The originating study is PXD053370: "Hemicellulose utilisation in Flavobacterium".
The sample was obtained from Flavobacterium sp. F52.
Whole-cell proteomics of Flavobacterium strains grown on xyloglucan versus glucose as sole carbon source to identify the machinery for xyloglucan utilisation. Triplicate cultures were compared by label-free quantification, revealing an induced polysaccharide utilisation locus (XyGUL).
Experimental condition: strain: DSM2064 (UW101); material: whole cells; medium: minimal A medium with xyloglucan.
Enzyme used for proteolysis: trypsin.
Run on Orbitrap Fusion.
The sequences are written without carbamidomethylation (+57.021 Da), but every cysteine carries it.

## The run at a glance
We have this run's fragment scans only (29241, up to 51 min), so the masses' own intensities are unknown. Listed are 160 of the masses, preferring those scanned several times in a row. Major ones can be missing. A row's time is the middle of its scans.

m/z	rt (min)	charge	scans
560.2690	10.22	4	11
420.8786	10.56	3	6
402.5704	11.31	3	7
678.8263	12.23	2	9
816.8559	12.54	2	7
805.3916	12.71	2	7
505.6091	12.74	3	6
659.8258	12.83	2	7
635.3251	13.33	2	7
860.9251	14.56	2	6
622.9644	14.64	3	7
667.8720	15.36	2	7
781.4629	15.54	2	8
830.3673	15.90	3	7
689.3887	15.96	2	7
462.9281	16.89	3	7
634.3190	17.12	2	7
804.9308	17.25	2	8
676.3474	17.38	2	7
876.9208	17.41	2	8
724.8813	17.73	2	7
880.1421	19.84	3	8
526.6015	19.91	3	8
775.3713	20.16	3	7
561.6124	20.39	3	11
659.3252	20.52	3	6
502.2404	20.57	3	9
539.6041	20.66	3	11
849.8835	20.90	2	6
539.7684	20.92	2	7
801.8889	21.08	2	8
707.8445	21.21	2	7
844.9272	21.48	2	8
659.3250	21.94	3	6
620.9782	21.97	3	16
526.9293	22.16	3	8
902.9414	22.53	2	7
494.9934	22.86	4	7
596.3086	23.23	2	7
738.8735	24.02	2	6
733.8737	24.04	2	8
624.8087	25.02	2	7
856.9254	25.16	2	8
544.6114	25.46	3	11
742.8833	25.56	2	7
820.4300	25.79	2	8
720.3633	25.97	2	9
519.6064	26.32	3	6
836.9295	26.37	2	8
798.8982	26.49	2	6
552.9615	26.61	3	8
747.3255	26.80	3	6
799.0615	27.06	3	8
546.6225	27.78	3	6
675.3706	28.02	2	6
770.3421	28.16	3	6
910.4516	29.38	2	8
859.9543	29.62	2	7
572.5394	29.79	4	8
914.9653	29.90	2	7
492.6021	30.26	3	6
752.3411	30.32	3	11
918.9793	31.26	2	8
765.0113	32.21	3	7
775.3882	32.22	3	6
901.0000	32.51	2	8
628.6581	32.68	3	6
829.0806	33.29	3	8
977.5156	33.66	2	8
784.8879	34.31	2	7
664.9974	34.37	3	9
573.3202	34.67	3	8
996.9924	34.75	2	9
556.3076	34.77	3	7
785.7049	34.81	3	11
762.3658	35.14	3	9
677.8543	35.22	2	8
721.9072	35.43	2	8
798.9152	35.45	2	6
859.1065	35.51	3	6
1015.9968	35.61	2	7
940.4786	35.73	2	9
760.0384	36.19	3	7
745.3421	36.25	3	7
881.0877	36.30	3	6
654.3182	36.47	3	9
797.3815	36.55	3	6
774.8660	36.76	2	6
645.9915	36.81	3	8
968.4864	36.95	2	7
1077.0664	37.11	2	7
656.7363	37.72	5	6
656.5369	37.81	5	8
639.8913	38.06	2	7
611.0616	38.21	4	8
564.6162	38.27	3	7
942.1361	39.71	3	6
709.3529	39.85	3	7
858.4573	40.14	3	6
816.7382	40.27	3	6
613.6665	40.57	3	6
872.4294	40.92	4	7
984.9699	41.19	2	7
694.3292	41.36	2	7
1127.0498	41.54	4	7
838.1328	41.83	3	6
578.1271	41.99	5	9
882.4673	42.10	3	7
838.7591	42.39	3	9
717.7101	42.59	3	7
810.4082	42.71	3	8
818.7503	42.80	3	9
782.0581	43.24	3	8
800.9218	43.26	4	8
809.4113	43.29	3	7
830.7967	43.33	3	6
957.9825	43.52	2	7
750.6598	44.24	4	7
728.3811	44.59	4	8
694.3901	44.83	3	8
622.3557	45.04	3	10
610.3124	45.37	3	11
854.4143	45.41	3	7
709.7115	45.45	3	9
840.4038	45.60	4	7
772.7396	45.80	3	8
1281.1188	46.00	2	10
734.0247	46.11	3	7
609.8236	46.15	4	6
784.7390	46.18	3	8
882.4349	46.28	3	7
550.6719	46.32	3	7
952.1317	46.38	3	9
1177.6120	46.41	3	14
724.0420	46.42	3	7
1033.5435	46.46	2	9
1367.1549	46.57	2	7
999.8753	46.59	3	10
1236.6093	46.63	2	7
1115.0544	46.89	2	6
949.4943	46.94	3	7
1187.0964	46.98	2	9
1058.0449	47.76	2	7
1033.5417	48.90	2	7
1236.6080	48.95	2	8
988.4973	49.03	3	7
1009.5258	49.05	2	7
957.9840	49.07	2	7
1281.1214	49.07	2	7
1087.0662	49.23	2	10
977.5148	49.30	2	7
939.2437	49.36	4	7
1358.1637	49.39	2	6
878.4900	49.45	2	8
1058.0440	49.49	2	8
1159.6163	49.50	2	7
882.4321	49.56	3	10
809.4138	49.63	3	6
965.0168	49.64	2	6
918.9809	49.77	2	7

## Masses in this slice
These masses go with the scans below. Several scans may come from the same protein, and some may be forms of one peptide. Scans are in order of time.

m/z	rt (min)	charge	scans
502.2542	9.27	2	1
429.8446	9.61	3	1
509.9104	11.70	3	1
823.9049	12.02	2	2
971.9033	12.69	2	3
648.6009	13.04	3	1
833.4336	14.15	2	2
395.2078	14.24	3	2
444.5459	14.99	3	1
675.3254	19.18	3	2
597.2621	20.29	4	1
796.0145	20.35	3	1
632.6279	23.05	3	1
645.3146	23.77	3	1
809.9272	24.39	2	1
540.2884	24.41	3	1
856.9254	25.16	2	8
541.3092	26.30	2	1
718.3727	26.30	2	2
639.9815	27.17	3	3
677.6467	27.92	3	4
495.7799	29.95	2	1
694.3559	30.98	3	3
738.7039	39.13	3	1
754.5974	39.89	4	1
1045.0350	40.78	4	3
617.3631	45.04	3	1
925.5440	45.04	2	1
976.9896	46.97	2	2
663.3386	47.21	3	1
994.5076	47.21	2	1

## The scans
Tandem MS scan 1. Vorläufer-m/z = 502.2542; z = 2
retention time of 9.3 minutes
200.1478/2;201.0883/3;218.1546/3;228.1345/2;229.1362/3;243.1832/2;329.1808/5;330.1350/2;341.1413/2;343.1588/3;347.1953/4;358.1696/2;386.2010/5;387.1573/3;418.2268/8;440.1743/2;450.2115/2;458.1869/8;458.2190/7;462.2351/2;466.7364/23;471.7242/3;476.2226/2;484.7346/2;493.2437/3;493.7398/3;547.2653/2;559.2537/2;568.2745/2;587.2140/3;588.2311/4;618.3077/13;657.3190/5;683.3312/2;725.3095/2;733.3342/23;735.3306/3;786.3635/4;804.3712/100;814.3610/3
Annotation:
347.1953  y3 +EAK
418.2268  y4 +A
547.2653  y5 +E
618.3077  y6 +A
733.3342  y7 +D
804.3712  y8 +A
466.7364  y9(2+) +K
386.2010  b4
657.3190  b7 +AEA
786.3635  b8 +E
329.1808  y3-H2O
358.1696  y7-H2O(2+)
458.2190  y9-NH3(2+)
568.2745  b6-H2O
243.1832  a3
493.2437  precursor-H2O(2+)
493.7398  precursor-NH3(2+)
201.0883  int(AE)
Peptide call: AKADAEAEAK, confident

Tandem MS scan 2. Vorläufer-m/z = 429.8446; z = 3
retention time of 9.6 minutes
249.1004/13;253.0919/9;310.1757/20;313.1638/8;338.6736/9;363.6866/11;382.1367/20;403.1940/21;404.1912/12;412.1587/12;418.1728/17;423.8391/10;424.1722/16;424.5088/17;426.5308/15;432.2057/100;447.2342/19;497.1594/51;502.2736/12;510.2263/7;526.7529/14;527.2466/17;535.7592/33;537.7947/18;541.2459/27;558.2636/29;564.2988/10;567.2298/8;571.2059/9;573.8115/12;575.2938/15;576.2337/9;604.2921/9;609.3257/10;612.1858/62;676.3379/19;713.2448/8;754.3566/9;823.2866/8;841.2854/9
Annotation:
310.1757  y2 +YK
447.2342  y3 +H
575.2938  y4 +Q
676.3379  y5 +T
338.6736  y5(2+)
253.0919  b2 +HD
382.1367  b3 +E
497.1594  b4 +D
612.1858  b5 +D
713.2448  b6 +T
841.2854  b7 +Q
571.2059  b9(2+) +HY
558.2636  y4-NH3
567.2298  y9-NH3(2+)
823.2866  b7-H2O
423.8391  precursor-H2O(3+)
424.1722  precursor-NH3(3+)
424.5088  precursor-NH3(3+)+i
Peptide call: HDEDDTQHYK, confident

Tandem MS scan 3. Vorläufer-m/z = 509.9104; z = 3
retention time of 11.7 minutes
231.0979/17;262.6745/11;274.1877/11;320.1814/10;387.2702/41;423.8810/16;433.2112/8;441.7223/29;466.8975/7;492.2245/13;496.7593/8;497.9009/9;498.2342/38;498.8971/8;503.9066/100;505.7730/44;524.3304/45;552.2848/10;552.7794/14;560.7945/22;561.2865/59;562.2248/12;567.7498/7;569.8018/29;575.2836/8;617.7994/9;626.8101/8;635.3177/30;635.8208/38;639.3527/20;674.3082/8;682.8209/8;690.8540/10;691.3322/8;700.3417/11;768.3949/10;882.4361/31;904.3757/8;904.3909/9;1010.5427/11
Annotation:
274.1877  y2 +VR
387.2702  y3 +I
524.3304  y4 +H
639.3527  y5 +D
320.1814  y5(2+)
768.3949  y6 +E
882.4361  y7 +N
441.7223  y7(2+)
1010.5427  y8 +K
505.7730  y8(2+)
569.8018  y9(2+) +Q
635.3177  y10(2+) +M
423.8810  y10(3+)
466.8975  y11(3+) +E
433.2112  y7-NH3(2+)
496.7593  y8-H2O(2+)
560.7945  y9-H2O(2+)
561.2865  y9-NH3(2+)
626.8101  y10-NH3(2+)
691.3322  y11-NH3(2+)
562.2248  b9-H2O(2+)
231.0979  a2
503.9066  precursor-H2O(3+)
635.8208  y10(2+)+i
Peptide call: EEMQKNEDHIVR, confident

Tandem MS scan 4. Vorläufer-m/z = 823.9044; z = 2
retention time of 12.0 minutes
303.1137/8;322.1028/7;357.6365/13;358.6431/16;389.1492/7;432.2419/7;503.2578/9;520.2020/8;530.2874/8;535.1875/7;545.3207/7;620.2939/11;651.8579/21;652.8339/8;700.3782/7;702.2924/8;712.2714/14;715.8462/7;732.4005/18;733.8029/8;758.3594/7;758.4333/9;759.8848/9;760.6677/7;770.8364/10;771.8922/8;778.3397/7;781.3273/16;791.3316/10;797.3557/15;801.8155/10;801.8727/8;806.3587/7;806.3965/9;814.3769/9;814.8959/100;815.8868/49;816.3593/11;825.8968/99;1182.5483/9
Annotation:
732.4005  y6
530.2874  y9(2+) +NNV
702.2924  b6
816.3593  b7 +N
814.8959  precursor-H2O(2+)
Peptide call: ESEKNNNVTSIQQR, fairly confident

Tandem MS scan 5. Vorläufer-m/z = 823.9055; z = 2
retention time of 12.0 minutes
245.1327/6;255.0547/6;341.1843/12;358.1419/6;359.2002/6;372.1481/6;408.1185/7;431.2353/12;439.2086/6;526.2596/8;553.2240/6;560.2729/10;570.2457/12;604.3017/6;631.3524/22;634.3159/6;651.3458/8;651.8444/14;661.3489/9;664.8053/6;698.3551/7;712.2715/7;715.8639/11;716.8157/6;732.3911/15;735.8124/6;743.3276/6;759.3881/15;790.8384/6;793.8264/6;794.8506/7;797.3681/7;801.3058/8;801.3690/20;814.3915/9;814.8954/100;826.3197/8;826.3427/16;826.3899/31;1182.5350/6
Annotation:
431.2353  y3 +QQR
631.3524  y5 +SI
732.3911  y6 +T
651.3458  y11(2+)
715.8639  y12(2+) +E
759.3881  y13(2+) +S
570.2457  b5-H2O
814.8954  precursor-H2O(2+)
Peptide call: ESEKNNNVTSIQQR, fairly confident

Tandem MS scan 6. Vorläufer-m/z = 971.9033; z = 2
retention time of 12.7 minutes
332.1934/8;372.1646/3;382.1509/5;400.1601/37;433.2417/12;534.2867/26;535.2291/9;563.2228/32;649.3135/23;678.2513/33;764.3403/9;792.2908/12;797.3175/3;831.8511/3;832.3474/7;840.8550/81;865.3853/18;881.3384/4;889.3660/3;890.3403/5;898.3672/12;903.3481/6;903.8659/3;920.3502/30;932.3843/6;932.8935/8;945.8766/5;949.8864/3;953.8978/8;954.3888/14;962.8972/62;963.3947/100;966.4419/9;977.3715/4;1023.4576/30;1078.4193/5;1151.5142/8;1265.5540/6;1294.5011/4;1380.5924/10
Annotation:
332.1934  y3 +GQK
433.2417  y4 +T
534.2867  y5 +T
649.3135  y6 +D
764.3403  y7 +D
865.3853  y8 +T
966.4419  y9 +T
1023.4576  y10 +G
1151.5142  y11 +Q
1265.5540  y12 +N
1380.5924  y13 +D
840.8550  y15(2+) +HY
898.3672  y16(2+) +D
400.1601  b3 +FDH
563.2228  b4 +Y
678.2513  b5 +D
792.2908  b6 +N
920.3502  b7 +Q
977.3715  b8 +G
1078.4193  b9 +T
1294.5011  b11 +TD
831.8511  y15-H2O(2+)
832.3474  y15-NH3(2+)
889.3660  y16-H2O(2+)
382.1509  b3-H2O
890.3403  b16-NH3(2+)
372.1646  a3
535.2291  a4
962.8972  precursor-H2O(2+)
963.3947  precursor-NH3(2+)
Peptide call: FDHYDNQGTTDDTTGQK, confident

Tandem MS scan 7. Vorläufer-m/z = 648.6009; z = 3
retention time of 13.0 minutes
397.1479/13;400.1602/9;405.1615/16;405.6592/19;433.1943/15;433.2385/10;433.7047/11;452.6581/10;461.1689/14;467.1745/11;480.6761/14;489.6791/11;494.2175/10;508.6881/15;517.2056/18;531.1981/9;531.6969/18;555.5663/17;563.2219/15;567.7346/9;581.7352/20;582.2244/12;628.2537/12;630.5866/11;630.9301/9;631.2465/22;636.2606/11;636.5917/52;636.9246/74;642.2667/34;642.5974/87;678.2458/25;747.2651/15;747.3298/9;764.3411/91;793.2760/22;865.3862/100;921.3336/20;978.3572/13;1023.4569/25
Against scan 6, this peptide measures about 0.99 Da heavier. Recurring here: that scan's b3, b4, b5, y4, y7, y8 and y10. Moved by the same mass: scan 6's b6 to 793.2760, b7 to 921.3336, b8 to 978.3572.
Annotation:
433.2385  y4
764.3411  y7 +DDT
865.3862  y8 +T
433.1943  y8(2+)
1023.4569  y10 +GT
400.1602  b3 +FDH
563.2219  b4 +Y
678.2458  b5 +D
793.2760  b6 +N(deam)
397.1479  b6(2+)
921.3336  b7 +Q
461.1689  b7(2+)
978.3572  b8 +G
489.6791  b8(2+)
452.6581  b7-NH3(2+)
480.6761  b8-H2O(2+)
531.1981  b9-H2O(2+)
531.6969  b9-NH3(2+)
582.2244  b10-NH3(2+)
747.2651  b13-H2O(2+)
642.5974  precursor-H2O(3+)
Peptide call: FDHYDN(deam)QGTTDDTTGQK, confident

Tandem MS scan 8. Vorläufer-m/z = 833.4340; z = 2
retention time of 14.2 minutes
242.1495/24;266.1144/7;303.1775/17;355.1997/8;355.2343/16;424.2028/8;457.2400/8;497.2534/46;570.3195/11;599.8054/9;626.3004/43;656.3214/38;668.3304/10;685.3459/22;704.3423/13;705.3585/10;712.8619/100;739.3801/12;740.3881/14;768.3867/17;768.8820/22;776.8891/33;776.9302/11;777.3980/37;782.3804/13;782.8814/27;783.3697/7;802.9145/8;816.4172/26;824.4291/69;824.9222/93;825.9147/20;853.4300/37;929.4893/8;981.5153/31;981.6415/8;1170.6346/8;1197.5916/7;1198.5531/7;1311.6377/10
Annotation:
303.1775  y2 +QR
497.2534  y4 +GH
626.3004  y5 +E
739.3801  y6 +I
853.4300  y7 +N
981.5153  y8 +K
1197.5916  y10 +TD
1311.6377  y11 +N
656.3214  y11(2+)
712.8619  y12(2+) +I
776.8891  y13(2+) +Q
242.1495  b2 +IQ
355.2343  b3 +I
570.3195  b5 +NT
685.3459  b6 +D
704.3423  y12-NH3(2+)
768.3867  y13-NH3(2+)
668.3304  b6-NH3
824.4291  precursor-H2O(2+)
824.9222  precursor-NH3(2+)
457.2400  int(QINT)
768.8820  y13-NH3(2+)+i
Peptide call: IQINTDKNIEGHQR, confident

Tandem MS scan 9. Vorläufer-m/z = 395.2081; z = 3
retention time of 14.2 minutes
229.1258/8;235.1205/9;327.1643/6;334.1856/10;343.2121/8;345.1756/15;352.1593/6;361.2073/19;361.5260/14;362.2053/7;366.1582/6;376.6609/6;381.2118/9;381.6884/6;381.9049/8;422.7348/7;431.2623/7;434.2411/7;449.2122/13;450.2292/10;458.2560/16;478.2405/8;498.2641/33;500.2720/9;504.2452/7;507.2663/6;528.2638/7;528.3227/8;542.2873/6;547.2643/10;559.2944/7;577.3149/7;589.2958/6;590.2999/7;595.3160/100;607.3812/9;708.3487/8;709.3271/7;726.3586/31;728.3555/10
Annotation:
361.2073  y3 +VDK
498.2641  y4 +H
595.3160  y5 +P
726.3586  y6 +M
361.5260  y9(3+) +KDI
345.1756  b3 +TKD
458.2560  b4 +I
589.2958  b5 +M
577.3149  y5-H2O
708.3487  y6-H2O
709.3271  y6-NH3
327.1643  b3-H2O
334.1856  int(PHV)
352.1593  int(HVD)
366.1582  int(MPH)
449.2122  int(PHVD)
Peptide call: TKDIMPHVDK, confident
Source protein: GTP cyclohydrolase (SAMN02927916_1497, A0ABY0LKU7, Flavobacterium anhuiense)

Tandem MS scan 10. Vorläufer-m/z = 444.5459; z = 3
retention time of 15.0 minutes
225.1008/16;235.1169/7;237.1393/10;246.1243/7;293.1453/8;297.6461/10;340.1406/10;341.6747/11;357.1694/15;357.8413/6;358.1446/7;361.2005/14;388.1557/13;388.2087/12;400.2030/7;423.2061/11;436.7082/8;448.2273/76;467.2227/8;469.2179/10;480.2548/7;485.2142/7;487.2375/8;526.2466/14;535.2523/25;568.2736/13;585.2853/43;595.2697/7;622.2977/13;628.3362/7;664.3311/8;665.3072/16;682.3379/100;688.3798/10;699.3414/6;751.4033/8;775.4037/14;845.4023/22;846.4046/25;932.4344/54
Annotation:
361.2005  y2 +WR
448.2273  y3 +S
585.2853  y4 +H
293.1453  y4(2+)
682.3379  y5 +P
341.6747  y5(2+)
845.4023  y6 +Y
423.2061  y6(2+)
932.4344  y7 +S
535.2523  y8(2+) +H
357.1694  y8(3+)
400.2030  b3 +YVH
487.2375  b4 +S
568.2736  y4-NH3
664.3311  y5-H2O
665.3072  y5-NH3
526.2466  y8-H2O(2+)
469.2179  b4-H2O
235.1169  b4-H2O(2+)
485.2142  int(HSYP)
Peptide call: YVHSYPHSWR, confident
Source protein: Isoleucine--tRNA ligase (ileS, A0ABY0LDL5, Flavobacterium anhuiense)

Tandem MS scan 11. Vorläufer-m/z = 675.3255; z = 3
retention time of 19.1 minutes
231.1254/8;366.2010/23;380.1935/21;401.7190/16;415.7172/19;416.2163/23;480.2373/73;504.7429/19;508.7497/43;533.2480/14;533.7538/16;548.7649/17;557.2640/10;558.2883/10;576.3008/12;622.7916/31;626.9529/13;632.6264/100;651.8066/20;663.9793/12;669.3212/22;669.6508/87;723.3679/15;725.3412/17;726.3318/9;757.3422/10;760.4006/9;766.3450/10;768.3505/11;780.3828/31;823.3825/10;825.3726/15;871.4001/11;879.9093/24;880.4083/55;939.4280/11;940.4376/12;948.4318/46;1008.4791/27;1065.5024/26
Annotation:
576.3008  y5
723.3679  y6 +F
780.3828  y7 +G
1008.4791  y9 +PM
504.7429  y9(2+)
1065.5024  y10 +G
533.2480  y10(2+)
766.3450  y14(2+)
879.9093  y16(2+) +NL
948.4318  y17(2+) +H
632.6264  y17(3+)
380.1935  b6(2+)
415.7172  b7(2+) +A
480.2373  b8(2+) +E
508.7497  b9(2+) +G
622.7916  b11(2+) +PM
768.3505  b14(2+) +GFS
825.3726  b15(2+) +N
939.4280  b17(2+) +LD
558.2883  y5-H2O
757.3422  y14-H2O(2+)
871.4001  y16-NH3(2+)
548.7649  b10-NH3(2+)
669.3212  precursor-H2O(3+)
669.6508  precursor-NH3(3+)
533.7538  y10(2+)+i
Peptide call: KHNLEHAEGPMGFSNLDK, confident
Source protein: GTP cyclohydrolase (SAMN02927916_1497, A0ABY0LKU7, Flavobacterium anhuiense)

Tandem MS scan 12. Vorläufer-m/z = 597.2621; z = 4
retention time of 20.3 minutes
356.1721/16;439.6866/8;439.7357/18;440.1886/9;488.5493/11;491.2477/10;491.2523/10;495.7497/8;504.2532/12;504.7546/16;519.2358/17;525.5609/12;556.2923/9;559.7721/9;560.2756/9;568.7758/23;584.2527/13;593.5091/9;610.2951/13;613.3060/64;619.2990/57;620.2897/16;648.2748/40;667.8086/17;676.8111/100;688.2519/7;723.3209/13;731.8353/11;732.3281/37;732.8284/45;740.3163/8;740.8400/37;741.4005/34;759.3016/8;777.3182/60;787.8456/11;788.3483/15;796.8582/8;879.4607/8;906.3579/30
Annotation:
556.2923  y4
613.3060  y5 +G
741.4005  y6 +K
439.7357  y7(2+) +H
504.2532  y8(2+) +E
568.7758  y9(2+) +E
619.2990  y10(2+) +T
676.8111  y11(2+) +D
740.8400  y12(2+) +Q
356.1721  b3 +FAH
519.2358  b4 +Y
648.2748  b5 +E
777.3182  b6 +E
906.3579  b7 +E
559.7721  y9-H2O(2+)
610.2951  y10-H2O(2+)
667.8086  y11-H2O(2+)
731.8353  y12-H2O(2+)
732.3281  y12-NH3(2+)
796.8582  y13-NH3(2+)
759.3016  b6-H2O
560.2756  y9-H2O(2+)+i
732.8284  y12-NH3(2+)+i
Peptide call: FAHYEEEQDTEEHKGFFSR, confident

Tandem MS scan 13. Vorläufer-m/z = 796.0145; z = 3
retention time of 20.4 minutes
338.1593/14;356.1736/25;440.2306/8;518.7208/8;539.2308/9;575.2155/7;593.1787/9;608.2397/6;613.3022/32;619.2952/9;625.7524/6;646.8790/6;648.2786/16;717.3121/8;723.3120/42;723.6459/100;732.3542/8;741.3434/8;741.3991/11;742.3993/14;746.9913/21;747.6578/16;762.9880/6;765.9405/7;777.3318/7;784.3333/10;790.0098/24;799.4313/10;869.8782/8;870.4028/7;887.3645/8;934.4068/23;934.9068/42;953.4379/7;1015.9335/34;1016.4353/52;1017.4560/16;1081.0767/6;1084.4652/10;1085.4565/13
The same neutral mass as scan 12, in a different charge state and at about the same time. The peaks in common include scan 12's b3, b5, b6, y5, y6 and y10(2+).
Annotation:
613.3022  y5
741.3991  y6 +K
619.2952  y10(2+)
869.8782  y14(2+)
934.4068  y15(2+) +E
1015.9335  y16(2+) +Y
1084.4652  y17(2+) +H
723.3120  y17(3+)
746.9913  y18(3+) +A
356.1736  b3 +FAH
648.2786  b5 +YE
777.3318  b6 +E
575.2155  b9(2+) +EQD
625.7524  b10(2+) +T
887.3645  b14(2+)
338.1593  b3-H2O
790.0098  precursor-H2O(3+)
723.6459  y17(3+)+i
934.9068  y15(2+)+i
1016.4353  y16(2+)+i
Peptide call: FAHYEEEQDTEEHKGFFSR, confident

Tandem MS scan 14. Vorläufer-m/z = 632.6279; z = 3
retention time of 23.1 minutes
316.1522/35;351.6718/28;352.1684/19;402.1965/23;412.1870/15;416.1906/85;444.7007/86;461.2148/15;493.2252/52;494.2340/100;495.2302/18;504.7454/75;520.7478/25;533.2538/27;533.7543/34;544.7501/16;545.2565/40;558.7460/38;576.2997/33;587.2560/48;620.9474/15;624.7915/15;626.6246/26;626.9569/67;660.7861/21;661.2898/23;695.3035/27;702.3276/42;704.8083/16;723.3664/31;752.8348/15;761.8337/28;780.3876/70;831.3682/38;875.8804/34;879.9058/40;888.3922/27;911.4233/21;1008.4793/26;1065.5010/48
Against scan 11, the neutral mass is about 128.09 Da lighter. Shared peaks include scan 11's y5, y6, y7, y9, y9(2+), y10, y10(2+) and y16(2+). Moved by the same mass, divided by the ion's charge: scan 11's b6(2+) to 316.1522 (b5(2+) here), b7(2+) to 351.6718 (b6(2+) here), b8(2+) to 416.1906 (b7(2+) here), b9(2+) to 444.7007 (b8(2+) here), b11(2+) to 558.7460 (b10(2+) here).
Annotation:
576.2997  y5
723.3664  y6 +F
780.3876  y7 +G
911.4233  y8 +M
1008.4793  y9 +P
504.7454  y9(2+)
1065.5010  y10 +G
533.2538  y10(2+)
879.9058  y16(2+)
494.2340  b4
316.1522  b5(2+) +H
702.3276  b6 +A
351.6718  b6(2+)
831.3682  b7 +E
416.1906  b7(2+)
888.3922  b8 +G
444.7007  b8(2+)
493.2252  b9(2+) +P
558.7460  b10(2+) +M
587.2560  b11(2+) +G
660.7861  b12(2+) +F
695.3035  b13-H2O(2+)
626.6246  precursor-H2O(3+)
626.9569  precursor-NH3(3+)
533.7543  y10(2+)+i
661.2898  b12(2+)+i
Peptide call: HNLEHAEGPMGFSNLDK, confident
Source protein: GTP cyclohydrolase (SAMN02927916_1497, A0ABY0LKU7, Flavobacterium anhuiense)

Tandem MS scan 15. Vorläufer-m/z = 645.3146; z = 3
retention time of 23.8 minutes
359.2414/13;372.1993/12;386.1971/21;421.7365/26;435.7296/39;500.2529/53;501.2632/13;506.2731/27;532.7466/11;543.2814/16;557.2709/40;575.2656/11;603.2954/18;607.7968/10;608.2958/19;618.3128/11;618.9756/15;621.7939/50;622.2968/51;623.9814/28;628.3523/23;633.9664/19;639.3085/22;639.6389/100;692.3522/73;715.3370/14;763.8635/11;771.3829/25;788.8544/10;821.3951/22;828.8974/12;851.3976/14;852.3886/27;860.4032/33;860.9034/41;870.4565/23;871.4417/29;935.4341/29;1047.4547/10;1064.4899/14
Annotation:
359.2414  y3 +ALR
506.2731  y4 +M(ox)
692.3522  y5 +W
821.3951  y6 +E
935.4341  y7 +N
1064.4899  y8 +E
532.7466  y8(2+)
860.4032  y15(2+)
603.2954  b6
771.3829  b8 +PA
386.1971  b8(2+)
870.4565  b9 +V
435.7296  b9(2+)
500.2529  b10(2+) +E
557.2709  b11(2+) +N
621.7939  b12(2+) +E
628.3523  y5-CH4SO
871.4417  y7-CH4SO
1047.4547  y8-NH3
851.3976  y15-H2O(2+)
623.9814  precursor-CH4SO(3+)
639.3085  precursor-H2O(3+)
639.6389  precursor-NH3(3+)
622.2968  b12(2+)+i
860.9034  y15(2+)+i
Peptide call: TIGHHGPAVENEWM(ox)ALR, confident

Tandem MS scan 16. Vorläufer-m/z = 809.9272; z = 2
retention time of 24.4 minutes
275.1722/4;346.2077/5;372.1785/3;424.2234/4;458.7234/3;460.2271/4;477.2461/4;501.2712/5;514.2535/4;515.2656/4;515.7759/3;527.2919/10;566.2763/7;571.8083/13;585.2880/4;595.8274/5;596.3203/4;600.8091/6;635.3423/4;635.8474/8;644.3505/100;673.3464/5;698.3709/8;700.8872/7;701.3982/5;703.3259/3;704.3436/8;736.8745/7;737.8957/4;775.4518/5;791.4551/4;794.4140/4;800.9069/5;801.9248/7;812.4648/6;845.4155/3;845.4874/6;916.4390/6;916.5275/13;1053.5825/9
Annotation:
275.1722  y2 +QK
346.2077  y3 +A
477.2461  y4 +M
845.4874  y8
916.5275  y9 +A
1053.5825  y10 +H
527.2919  y10(2+)
595.8274  y11(2+) +H
644.3505  y12(2+) +P
700.8872  y13(2+) +I
566.2763  b5
703.3259  b6 +H
845.4155  b8 +AA
916.4390  b9 +A
458.7234  b9(2+)
515.2656  b10(2+) +I
571.8083  b11(2+) +L
736.8745  b14(2+) +MAQ
460.2271  y4-NH3
635.8474  y12-NH3(2+)
372.1785  int(PHH)
514.2535  int(PHHAA)
585.2880  int(PHHAAA)
Peptide call: SMIPHHAAAILMAQK, confident

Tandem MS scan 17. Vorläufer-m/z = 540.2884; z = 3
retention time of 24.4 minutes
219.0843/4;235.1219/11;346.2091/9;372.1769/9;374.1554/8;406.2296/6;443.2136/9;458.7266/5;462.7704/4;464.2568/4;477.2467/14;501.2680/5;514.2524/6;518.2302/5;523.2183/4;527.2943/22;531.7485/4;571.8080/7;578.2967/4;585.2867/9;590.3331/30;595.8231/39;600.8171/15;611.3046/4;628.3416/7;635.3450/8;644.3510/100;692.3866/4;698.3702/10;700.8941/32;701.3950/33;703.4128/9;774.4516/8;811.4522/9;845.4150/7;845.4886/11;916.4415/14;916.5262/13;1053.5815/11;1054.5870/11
The same neutral mass as scan 16, in a different charge state and at about the same time. Recurring here: that scan's y4, y8, y9, y10, y10(2+), y11(2+), y12(2+) and y13(2+).
Annotation:
346.2091  y3 +AQK
477.2467  y4 +M
590.3331  y5 +L
703.4128  y6 +I
774.4516  y7 +A
845.4886  y8 +A
916.5262  y9 +A
1053.5815  y10 +H
527.2943  y10(2+)
595.8231  y11(2+) +H
644.3510  y12(2+) +P
700.8941  y13(2+) +I
845.4150  b8
916.4415  b9 +A
458.7266  b9(2+)
571.8080  b11(2+) +IL
692.3866  y13-NH3(2+)
372.1769  int(PHH)
443.2136  int(PHHA)
514.2524  int(PHHAA)
585.2867  int(PHHAAA)
701.3950  y13(2+)+i
1054.5870  y10+i
Peptide call: SMIPHHAAAILMAQK, confident

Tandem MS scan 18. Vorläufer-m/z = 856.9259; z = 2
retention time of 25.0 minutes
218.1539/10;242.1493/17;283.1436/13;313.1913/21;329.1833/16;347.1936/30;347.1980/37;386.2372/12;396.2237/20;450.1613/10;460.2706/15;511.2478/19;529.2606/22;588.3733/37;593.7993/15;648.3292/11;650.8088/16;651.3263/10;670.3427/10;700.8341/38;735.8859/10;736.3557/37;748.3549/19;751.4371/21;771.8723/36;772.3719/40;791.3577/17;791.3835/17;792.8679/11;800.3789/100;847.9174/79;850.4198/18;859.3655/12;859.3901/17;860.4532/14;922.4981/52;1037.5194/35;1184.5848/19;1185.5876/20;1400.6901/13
Annotation:
218.1539  y2 +AK
347.1936  y3 +E
460.2706  y4 +I
588.3733  y5 +K
751.4371  y6 +Y
922.4981  y8 +GN
1037.5194  y9 +D
1184.5848  y10 +F
1400.6901  y12 +TD
700.8341  y12(2+)
736.3557  y13(2+) +A
771.8723  y14(2+) +A
800.3789  y15(2+) +G
242.1493  b3 +IGA
313.1913  b4 +A
529.2606  b6 +TD
791.3577  b8 +FD
748.3549  b14(2+)
329.1833  y3-H2O
791.3835  y15-H2O(2+)
396.2237  b5-H2O
511.2478  b6-H2O
847.9174  precursor-H2O(2+)
450.1613  int(DGNY)
772.3719  y14(2+)+i
1185.5876  y10+i
Peptide call: IGAATDFDGNYKIEAK, confident

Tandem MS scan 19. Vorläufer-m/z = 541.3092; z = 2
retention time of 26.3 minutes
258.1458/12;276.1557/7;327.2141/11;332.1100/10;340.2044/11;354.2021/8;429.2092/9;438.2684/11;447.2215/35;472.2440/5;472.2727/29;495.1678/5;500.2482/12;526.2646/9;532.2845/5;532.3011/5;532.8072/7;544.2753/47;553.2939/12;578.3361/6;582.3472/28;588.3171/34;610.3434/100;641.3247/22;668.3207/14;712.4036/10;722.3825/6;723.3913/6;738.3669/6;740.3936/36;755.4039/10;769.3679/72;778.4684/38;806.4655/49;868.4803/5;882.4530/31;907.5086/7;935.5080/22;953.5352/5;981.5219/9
Annotation:
276.1557  y2 +EK
472.2727  y4 +PV
755.4039  y6 +PW
868.4803  y7 +L
327.2141  b3 +GRL
610.3434  b5 +PW
354.2021  b6(2+) +P
806.4655  b7 +V
935.5080  b8 +E
258.1458  y2-H2O
641.3247  y5-NH3
582.3472  a5
778.4684  a7
907.5086  a8
532.3011  precursor-H2O(2+)
532.8072  precursor-NH3(2+)
Peptide call: GRLPWPVEK, confident
Source protein: Peptidase M23 (BWK62_00220, A0A246GE74, Flavobacterium columnare)

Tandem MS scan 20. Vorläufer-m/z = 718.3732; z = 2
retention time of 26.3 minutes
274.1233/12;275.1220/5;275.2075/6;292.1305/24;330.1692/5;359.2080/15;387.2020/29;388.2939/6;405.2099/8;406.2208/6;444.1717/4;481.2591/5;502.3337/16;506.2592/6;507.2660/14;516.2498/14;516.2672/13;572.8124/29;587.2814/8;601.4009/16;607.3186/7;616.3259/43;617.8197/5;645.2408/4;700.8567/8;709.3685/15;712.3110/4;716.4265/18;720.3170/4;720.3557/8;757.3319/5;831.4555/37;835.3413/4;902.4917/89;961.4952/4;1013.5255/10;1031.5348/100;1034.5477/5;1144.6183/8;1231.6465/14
Annotation:
275.2075  y2 +KK
388.2939  y3 +L
502.3337  y4 +N
601.4009  y5 +V
716.4265  y6 +D
831.4555  y7 +D
902.4917  y8 +A
1031.5348  y9 +E
516.2672  y9(2+)
1144.6183  y10 +I
572.8124  y10(2+)
1231.6465  y11 +S
616.3259  y11(2+)
292.1305  b3 +GFS
405.2099  b4 +I
720.3170  b7 +EAD
835.3413  b8 +D
1013.5255  y9-H2O
507.2660  y9-H2O(2+)
607.3186  y11-H2O(2+)
387.2020  b4-H2O
516.2498  b5-H2O
587.2814  b6-H2O
709.3685  precursor-H2O(2+)
444.1717  int(DDVN)
Peptide call: GFSIEADDVNLKK, confident

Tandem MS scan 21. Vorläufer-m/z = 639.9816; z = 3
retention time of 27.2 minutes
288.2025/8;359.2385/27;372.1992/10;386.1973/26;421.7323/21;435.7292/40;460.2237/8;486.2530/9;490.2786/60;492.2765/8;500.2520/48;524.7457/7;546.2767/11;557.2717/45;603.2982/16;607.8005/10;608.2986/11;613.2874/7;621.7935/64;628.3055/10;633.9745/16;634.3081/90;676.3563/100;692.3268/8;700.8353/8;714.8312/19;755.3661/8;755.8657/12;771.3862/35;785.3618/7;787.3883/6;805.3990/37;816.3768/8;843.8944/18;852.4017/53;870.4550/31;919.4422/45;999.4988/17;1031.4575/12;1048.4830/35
Relative to scan 15, the neutral mass is about 16.00 Da lighter. Recurring here: that scan's b8, b8(2+), b9, b9(2+), b10(2+), b11(2+), b12(2+) and y3. Shifted by that mass: that scan's y4 to 490.2786, y5 to 676.3563, y6 to 805.3990, y7 to 919.4422, y8 to 1048.4830.
Annotation:
288.2025  y2 +LR
359.2385  y3 +A
490.2786  y4 +M
676.3563  y5 +W
805.3990  y6 +E
919.4422  y7 +N
460.2237  y7(2+)
1048.4830  y8 +E
524.7457  y8(2+)
755.3661  y13(2+)
852.4017  y15(2+) +GH
546.2767  b5
603.2982  b6 +G
771.3862  b8 +PA
386.1973  b8(2+)
870.4550  b9 +V
435.7292  b9(2+)
999.4988  b10 +E
500.2520  b10(2+)
557.2717  b11(2+) +N
621.7935  b12(2+) +E
714.8312  b13(2+) +W
787.3883  y6-H2O
1031.4575  y8-NH3
843.8944  y15-NH3(2+)
633.9745  precursor-H2O(3+)
634.3081  precursor-NH3(3+)
755.8657  y13(2+)+i
Peptide call: TIGHHGPAVENEWMALR, confident

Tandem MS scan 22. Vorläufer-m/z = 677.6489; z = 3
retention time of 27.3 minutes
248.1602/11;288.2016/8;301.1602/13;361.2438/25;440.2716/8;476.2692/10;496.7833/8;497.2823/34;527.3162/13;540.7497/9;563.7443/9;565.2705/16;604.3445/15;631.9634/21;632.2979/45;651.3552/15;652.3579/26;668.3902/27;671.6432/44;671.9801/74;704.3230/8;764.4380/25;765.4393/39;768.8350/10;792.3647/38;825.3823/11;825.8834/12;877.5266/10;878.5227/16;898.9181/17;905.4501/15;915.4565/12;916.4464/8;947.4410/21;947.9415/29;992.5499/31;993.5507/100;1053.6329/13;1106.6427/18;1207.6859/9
Annotation:
288.2016  y2 +LR
792.3647  y6
905.4501  y7 +I
565.2705  y9(2+) +SH
704.3230  y11(2+) +YD
768.8350  y12(2+) +E
825.3823  y13(2+) +L
898.9181  y14(2+) +F
947.4410  y15(2+) +P
631.9634  y15(3+)
563.7443  b9(2+)
671.6432  precursor-H2O(3+)
671.9801  precursor-NH3(3+)
632.2979  y15(3+)+i
825.8834  y13(2+)+i
947.9415  y15(2+)+i
Peptide call: HPFLEYDSHINCTELR, confident

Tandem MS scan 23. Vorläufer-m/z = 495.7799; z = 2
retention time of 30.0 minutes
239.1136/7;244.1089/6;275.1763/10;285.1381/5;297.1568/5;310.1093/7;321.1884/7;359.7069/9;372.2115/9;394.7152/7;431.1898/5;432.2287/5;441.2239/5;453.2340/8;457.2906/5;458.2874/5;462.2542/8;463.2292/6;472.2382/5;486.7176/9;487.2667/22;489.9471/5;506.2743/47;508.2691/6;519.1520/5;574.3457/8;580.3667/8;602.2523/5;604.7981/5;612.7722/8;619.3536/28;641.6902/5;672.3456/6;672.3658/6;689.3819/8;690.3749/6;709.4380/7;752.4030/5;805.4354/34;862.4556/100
Annotation:
506.2743  y4
619.3536  y5 +L
805.4354  y6 +W
862.4556  y7 +G
394.7152  y6-NH3(2+)
487.2667  precursor-NH3(2+)
244.1089  int(GW)
Peptide call: KGWLSIMR, confident
Source protein: Gliding motility-associated C-terminal domain-containing protein (SAMN02927916_2528, A0ABY0LRL8, Flavobacterium anhuiense)

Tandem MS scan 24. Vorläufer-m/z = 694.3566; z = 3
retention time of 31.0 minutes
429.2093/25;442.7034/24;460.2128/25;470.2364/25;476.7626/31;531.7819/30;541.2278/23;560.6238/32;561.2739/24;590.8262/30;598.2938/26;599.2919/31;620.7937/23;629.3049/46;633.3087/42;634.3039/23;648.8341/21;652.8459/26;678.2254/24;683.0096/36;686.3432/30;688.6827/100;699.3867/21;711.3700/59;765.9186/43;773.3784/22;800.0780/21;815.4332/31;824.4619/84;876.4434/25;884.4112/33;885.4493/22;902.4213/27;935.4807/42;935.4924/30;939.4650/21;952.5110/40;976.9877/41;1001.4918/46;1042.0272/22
Annotation:
470.2364  y4
598.2938  y5 +Q
711.3700  y6 +I
824.4619  y7 +L
952.5110  y8 +Q
476.7626  y8(2+)
976.9877  y18(2+)
429.2093  b4
686.3432  b7 +GSI
773.3784  b8 +S
902.4213  b9 +E
1001.4918  b10 +V
629.3049  b12(2+) +QQ
939.4650  b17(2+)
935.4924  y8-NH3
531.7819  y9-H2O(2+)
884.4112  b9-H2O
442.7034  b9-H2O(2+)
620.7937  b12-NH3(2+)
688.6827  precursor-NH3(3+)
Peptide call: KNADGSISEVQQLIQHEGK, confident

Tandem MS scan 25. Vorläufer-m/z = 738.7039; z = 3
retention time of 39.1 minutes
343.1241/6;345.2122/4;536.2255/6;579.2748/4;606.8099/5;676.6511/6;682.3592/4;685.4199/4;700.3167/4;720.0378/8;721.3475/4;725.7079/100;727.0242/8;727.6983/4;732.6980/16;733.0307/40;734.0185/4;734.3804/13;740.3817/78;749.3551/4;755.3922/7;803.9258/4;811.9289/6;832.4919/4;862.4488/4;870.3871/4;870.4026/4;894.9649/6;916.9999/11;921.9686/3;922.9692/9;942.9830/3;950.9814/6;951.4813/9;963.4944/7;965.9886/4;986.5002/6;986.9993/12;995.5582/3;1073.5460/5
Annotation:
345.2122  y3 +TPK
685.4199  y6 +NIL
832.4919  y7 +F
995.5582  y8 +Y
950.9814  y16(2+)
986.5002  y17(2+) +A
870.3871  b15-NH3(2+)
732.6980  precursor-H2O(3+)
733.0307  precursor-NH3(3+)
951.4813  y16(2+)+i
986.9993  y17(2+)+i
Peptide call: QNAGGYYNHTLYFNILTPK, fairly confident
Source protein: Superoxide dismutase (NU08_3851, A0A444VTY1, Flavobacterium anhuiense)

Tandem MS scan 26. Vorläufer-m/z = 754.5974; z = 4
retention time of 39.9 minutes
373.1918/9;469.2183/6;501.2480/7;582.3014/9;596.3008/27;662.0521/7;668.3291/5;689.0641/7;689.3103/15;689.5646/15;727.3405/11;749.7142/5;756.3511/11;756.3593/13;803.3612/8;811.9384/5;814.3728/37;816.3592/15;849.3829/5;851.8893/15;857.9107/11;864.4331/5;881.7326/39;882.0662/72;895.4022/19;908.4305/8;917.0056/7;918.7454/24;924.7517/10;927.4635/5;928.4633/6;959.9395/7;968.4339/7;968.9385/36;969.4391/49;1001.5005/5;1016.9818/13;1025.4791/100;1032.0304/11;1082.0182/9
Annotation:
864.4331  y8
1001.5005  y9 +H
501.2480  y9(2+)
816.3592  y22(3+)
849.3829  y23(3+) +V
881.7326  y24(3+) +P
373.1918  b3 +LMQ
918.7454  b25(3+)
803.3612  y14-H2O(2+)
882.0662  y24(3+)+i
Peptide call: LMQPVFGDKSDSSEMYAQHAVMGMLDK, tentative
Likely also present: VILFSPHPDDDVISMGGTFSK/3 at m/z 754.71, with y6 596.3008, y7 727.3405, y8 814.3728, y9 927.4635

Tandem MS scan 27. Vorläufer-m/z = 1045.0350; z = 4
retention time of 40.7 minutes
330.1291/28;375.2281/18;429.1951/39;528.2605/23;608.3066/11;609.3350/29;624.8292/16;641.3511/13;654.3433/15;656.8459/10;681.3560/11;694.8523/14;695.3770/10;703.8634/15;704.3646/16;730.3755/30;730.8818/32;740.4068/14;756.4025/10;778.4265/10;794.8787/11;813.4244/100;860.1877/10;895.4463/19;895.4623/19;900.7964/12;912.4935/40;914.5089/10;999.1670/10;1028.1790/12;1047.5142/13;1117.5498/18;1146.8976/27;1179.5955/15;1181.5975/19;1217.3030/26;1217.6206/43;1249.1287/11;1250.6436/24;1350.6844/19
Annotation:
375.2281  y3 +DIK
609.3350  y5 +PH
756.4025  y6 +F
813.4244  y7 +G
912.4935  y8 +V
656.8459  y12(2+)
1350.6844  y25(2+)
900.7964  y25(3+)
1117.5498  y32(3+)
1179.5955  y34(3+) +VS
1217.3030  y35(3+) +I
330.1291  b3 +VDD
429.1951  b4 +V
528.2605  b5 +V
641.3511  b6 +I
740.4068  b7 +V
624.8292  b12(2+)
703.8634  b14(2+) +GT
895.4623  y8-NH3
694.8523  b14-H2O(2+)
730.3755  b15-H2O(2+)
730.8818  b15-NH3(2+)
704.3646  b14(2+)+i
Peptide call: VDDVVIVSGHNLGTAPIEDAINEHQAVAESAIVGFPHDIK, fairly confident

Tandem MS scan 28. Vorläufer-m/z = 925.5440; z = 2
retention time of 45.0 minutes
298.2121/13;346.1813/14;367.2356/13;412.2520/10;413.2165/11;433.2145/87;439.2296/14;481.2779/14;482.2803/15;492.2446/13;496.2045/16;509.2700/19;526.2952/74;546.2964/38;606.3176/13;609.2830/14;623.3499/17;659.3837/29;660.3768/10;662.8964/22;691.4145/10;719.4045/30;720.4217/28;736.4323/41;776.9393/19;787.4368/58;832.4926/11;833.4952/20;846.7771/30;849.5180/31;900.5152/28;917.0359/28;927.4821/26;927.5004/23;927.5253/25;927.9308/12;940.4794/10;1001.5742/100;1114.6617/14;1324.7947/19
Annotation:
346.1813  y3 +GNR
433.2145  y4 +S
546.2964  y5 +L
659.3837  y6 +L
787.4368  y7 +Q
900.5152  y8 +L
1001.5742  y9 +T
1114.6617  y10 +I
1324.7947  y12 +PL
662.8964  y12(2+)
776.9393  y14(2+) +NN
833.4952  y15(2+) +I
298.2121  b3 +IAI
412.2520  b4 +N
526.2952  b5 +N
623.3499  b6 +P
736.4323  b7 +L
849.5180  b8 +I
509.2700  b5-NH3
606.3176  b6-NH3
719.4045  b7-NH3
832.4926  b8-NH3
917.0359  precursor-NH3(2+)
413.2165  int(AINN)
439.2296  int(INNP)
Peptide call: IAINNPLITLQLLSGNR, confident
Source protein: Gliding motility-associated C-terminal domain-containing protein (SAMN02927916_2528, A0ABY0LRL8, Flavobacterium anhuiense)

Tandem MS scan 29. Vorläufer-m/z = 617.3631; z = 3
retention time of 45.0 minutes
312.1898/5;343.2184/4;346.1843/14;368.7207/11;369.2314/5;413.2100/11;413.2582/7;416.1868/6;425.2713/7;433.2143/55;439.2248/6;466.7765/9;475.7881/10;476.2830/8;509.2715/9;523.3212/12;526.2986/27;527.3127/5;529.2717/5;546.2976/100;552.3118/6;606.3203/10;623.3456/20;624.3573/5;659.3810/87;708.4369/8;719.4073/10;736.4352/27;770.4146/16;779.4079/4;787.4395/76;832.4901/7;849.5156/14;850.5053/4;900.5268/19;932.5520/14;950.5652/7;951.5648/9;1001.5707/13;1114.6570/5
The same neutral mass as scan 28, in a different charge state and at about the same time. The peaks in common include scan 28's y3, y4, y5, y6, y7, y8, y9 and y10.
Annotation:
346.1843  y3 +GNR
433.2143  y4 +S
546.2976  y5 +L
659.3810  y6 +L
787.4395  y7 +Q
900.5268  y8 +L
1001.5707  y9 +T
1114.6570  y10 +I
526.2986  b5
623.3456  b6 +P
736.4352  b7 +L
849.5156  b8 +I
950.5652  b9 +T
416.1868  y4-NH3
529.2717  y5-NH3
770.4146  y7-NH3
509.2715  b5-NH3
606.3203  b6-NH3
719.4073  b7-NH3
832.4901  b8-NH3
932.5520  b9-H2O
708.4369  a7
413.2100  int(AINN)
425.2713  int(PLIT)
Peptide call: IAINNPLITLQLLSGNR, confident
Source protein: Gliding motility-associated C-terminal domain-containing protein (SAMN02927916_2528, A0ABY0LRL8, Flavobacterium anhuiense)

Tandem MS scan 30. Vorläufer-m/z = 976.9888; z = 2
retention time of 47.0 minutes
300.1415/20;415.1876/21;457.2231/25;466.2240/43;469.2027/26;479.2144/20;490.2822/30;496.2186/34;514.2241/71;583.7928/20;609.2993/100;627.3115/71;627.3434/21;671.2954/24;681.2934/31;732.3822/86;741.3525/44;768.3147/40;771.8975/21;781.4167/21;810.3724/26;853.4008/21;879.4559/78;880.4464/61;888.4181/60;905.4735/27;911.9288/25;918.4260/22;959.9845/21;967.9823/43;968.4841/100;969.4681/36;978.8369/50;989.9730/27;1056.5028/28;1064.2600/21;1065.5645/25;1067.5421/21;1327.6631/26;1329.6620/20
Annotation: no assignments
Peptide call: no peptide assigned

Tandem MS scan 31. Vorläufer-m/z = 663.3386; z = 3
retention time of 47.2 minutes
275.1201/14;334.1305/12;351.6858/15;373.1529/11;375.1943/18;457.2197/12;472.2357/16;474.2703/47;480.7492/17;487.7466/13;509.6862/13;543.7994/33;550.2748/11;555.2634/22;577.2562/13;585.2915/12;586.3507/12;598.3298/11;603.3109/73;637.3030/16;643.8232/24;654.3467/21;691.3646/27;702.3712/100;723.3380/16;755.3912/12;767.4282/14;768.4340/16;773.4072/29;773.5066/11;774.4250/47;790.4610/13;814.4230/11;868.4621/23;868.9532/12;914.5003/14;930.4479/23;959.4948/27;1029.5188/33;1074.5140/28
Annotation:
375.1943  y3 +AER
474.2703  y4 +V
603.3109  y5 +E
702.3712  y6 +V
351.6858  y6(2+)
773.4072  y7 +A
959.4948  y8 +W
1074.5140  y9 +D
654.3467  b6
767.4282  b7 +L
914.5003  b8 +F
1029.5188  b9 +D
585.2915  y5-H2O
755.3912  y7-H2O
Peptide call: VPTELNLFDWAVEVAER, confident
Source protein: Imidazole glycerol phosphate synthase subunit HisF (hisF, A0ABY0LNI6, Flavobacterium anhuiense)

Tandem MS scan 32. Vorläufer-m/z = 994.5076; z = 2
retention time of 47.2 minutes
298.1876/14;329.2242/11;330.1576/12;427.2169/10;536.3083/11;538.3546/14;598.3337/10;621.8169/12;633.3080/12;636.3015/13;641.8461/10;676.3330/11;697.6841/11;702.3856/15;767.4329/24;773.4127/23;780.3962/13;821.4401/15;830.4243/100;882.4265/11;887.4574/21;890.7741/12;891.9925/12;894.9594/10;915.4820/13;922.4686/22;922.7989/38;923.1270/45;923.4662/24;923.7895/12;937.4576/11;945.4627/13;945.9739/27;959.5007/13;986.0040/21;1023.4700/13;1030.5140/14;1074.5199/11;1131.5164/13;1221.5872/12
The same neutral mass as scan 31, at another charge and at about the same time. Recurring here: scan 31's b7, y6, y7, y8 and y9.
Annotation:
702.3856  y6
773.4127  y7 +A
959.5007  y8 +W
1074.5199  y9 +D
1221.5872  y10 +F
427.2169  b4
767.4329  b7 +LNL
887.4574  y15-H2O(2+)
986.0040  precursor-NH3(2+)
Peptide call: VPTELNLFDWAVEVAER, fairly confident
Source protein: Imidazole glycerol phosphate synthase subunit HisF (hisF, A0ABY0LNI6, Flavobacterium anhuiense)

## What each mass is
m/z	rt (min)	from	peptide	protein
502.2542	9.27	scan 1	AKADAEAEAK	-
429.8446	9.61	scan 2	HDEDDTQHYK	-
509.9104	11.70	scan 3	EEMQKNEDHIVR	-
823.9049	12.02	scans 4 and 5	ESEKNNNVTSIQQR	-
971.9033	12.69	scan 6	FDHYDNQGTTDDTTGQK	-
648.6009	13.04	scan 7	FDHYDN(deam)QGTTDDTTGQK	-
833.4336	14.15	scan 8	IQINTDKNIEGHQR	-
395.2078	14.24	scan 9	TKDIMPHVDK	GTP cyclohydrolase (A0ABY0LKU7)
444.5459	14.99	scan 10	YVHSYPHSWR	ileS
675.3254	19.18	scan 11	KHNLEHAEGPMGFSNLDK	GTP cyclohydrolase (A0ABY0LKU7)
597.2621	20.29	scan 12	FAHYEEEQDTEEHKGFFSR	-
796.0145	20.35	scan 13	FAHYEEEQDTEEHKGFFSR	-
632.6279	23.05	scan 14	HNLEHAEGPMGFSNLDK	GTP cyclohydrolase (A0ABY0LKU7)
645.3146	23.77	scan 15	TIGHHGPAVENEWM(ox)ALR	-
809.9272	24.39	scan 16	SMIPHHAAAILMAQK	-
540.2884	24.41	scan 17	SMIPHHAAAILMAQK	-
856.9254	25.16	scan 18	IGAATDFDGNYKIEAK	-
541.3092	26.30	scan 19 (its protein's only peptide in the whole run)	GRLPWPVEK	Peptidase M23 (A0A246GE74) (rests on one peptide)
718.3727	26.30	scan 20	GFSIEADDVNLKK	-
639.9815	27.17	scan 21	TIGHHGPAVENEWMALR	-
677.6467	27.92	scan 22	HPFLEYDSHINCTELR	-
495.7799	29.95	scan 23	KGWLSIMR	Gliding motility-associated C-terminal domain-containing protein (A0ABY0LRL8)
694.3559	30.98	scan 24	KNADGSISEVQQLIQHEGK	-
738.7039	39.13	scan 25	QNAGGYYNHTLYFNILTPK	Superoxide dismutase (A0A444VTY1)
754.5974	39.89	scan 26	LMQPVFGDKSDSSEMYAQHAVMGMLDK (uncertain)	-
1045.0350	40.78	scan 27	VDDVVIVSGHNLGTAPIEDAINEHQAVAESAIVGFPHDIK	-
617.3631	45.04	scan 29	IAINNPLITLQLLSGNR	Gliding motility-associated C-terminal domain-containing protein (A0ABY0LRL8)
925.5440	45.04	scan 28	IAINNPLITLQLLSGNR	Gliding motility-associated C-terminal domain-containing protein (A0ABY0LRL8)
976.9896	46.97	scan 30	unassigned	-
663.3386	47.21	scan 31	VPTELNLFDWAVEVAER	hisF
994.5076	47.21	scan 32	VPTELNLFDWAVEVAER	hisF

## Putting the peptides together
- Scans 9, 11 and 14: 3 peptides of GTP cyclohydrolase (SAMN02927916_1497, A0ABY0LKU7, Flavobacterium anhuiense). These scans cover residues 114-131 and 205-214 of its 372 residues.
- Scans 23, 28 and 29: 2 peptides of Gliding motility-associated C-terminal domain-containing protein (SAMN02927916_2528, A0ABY0LRL8, Flavobacterium anhuiense). These scans cover residues 549-565 and 3460-3467 of its 3467 residues.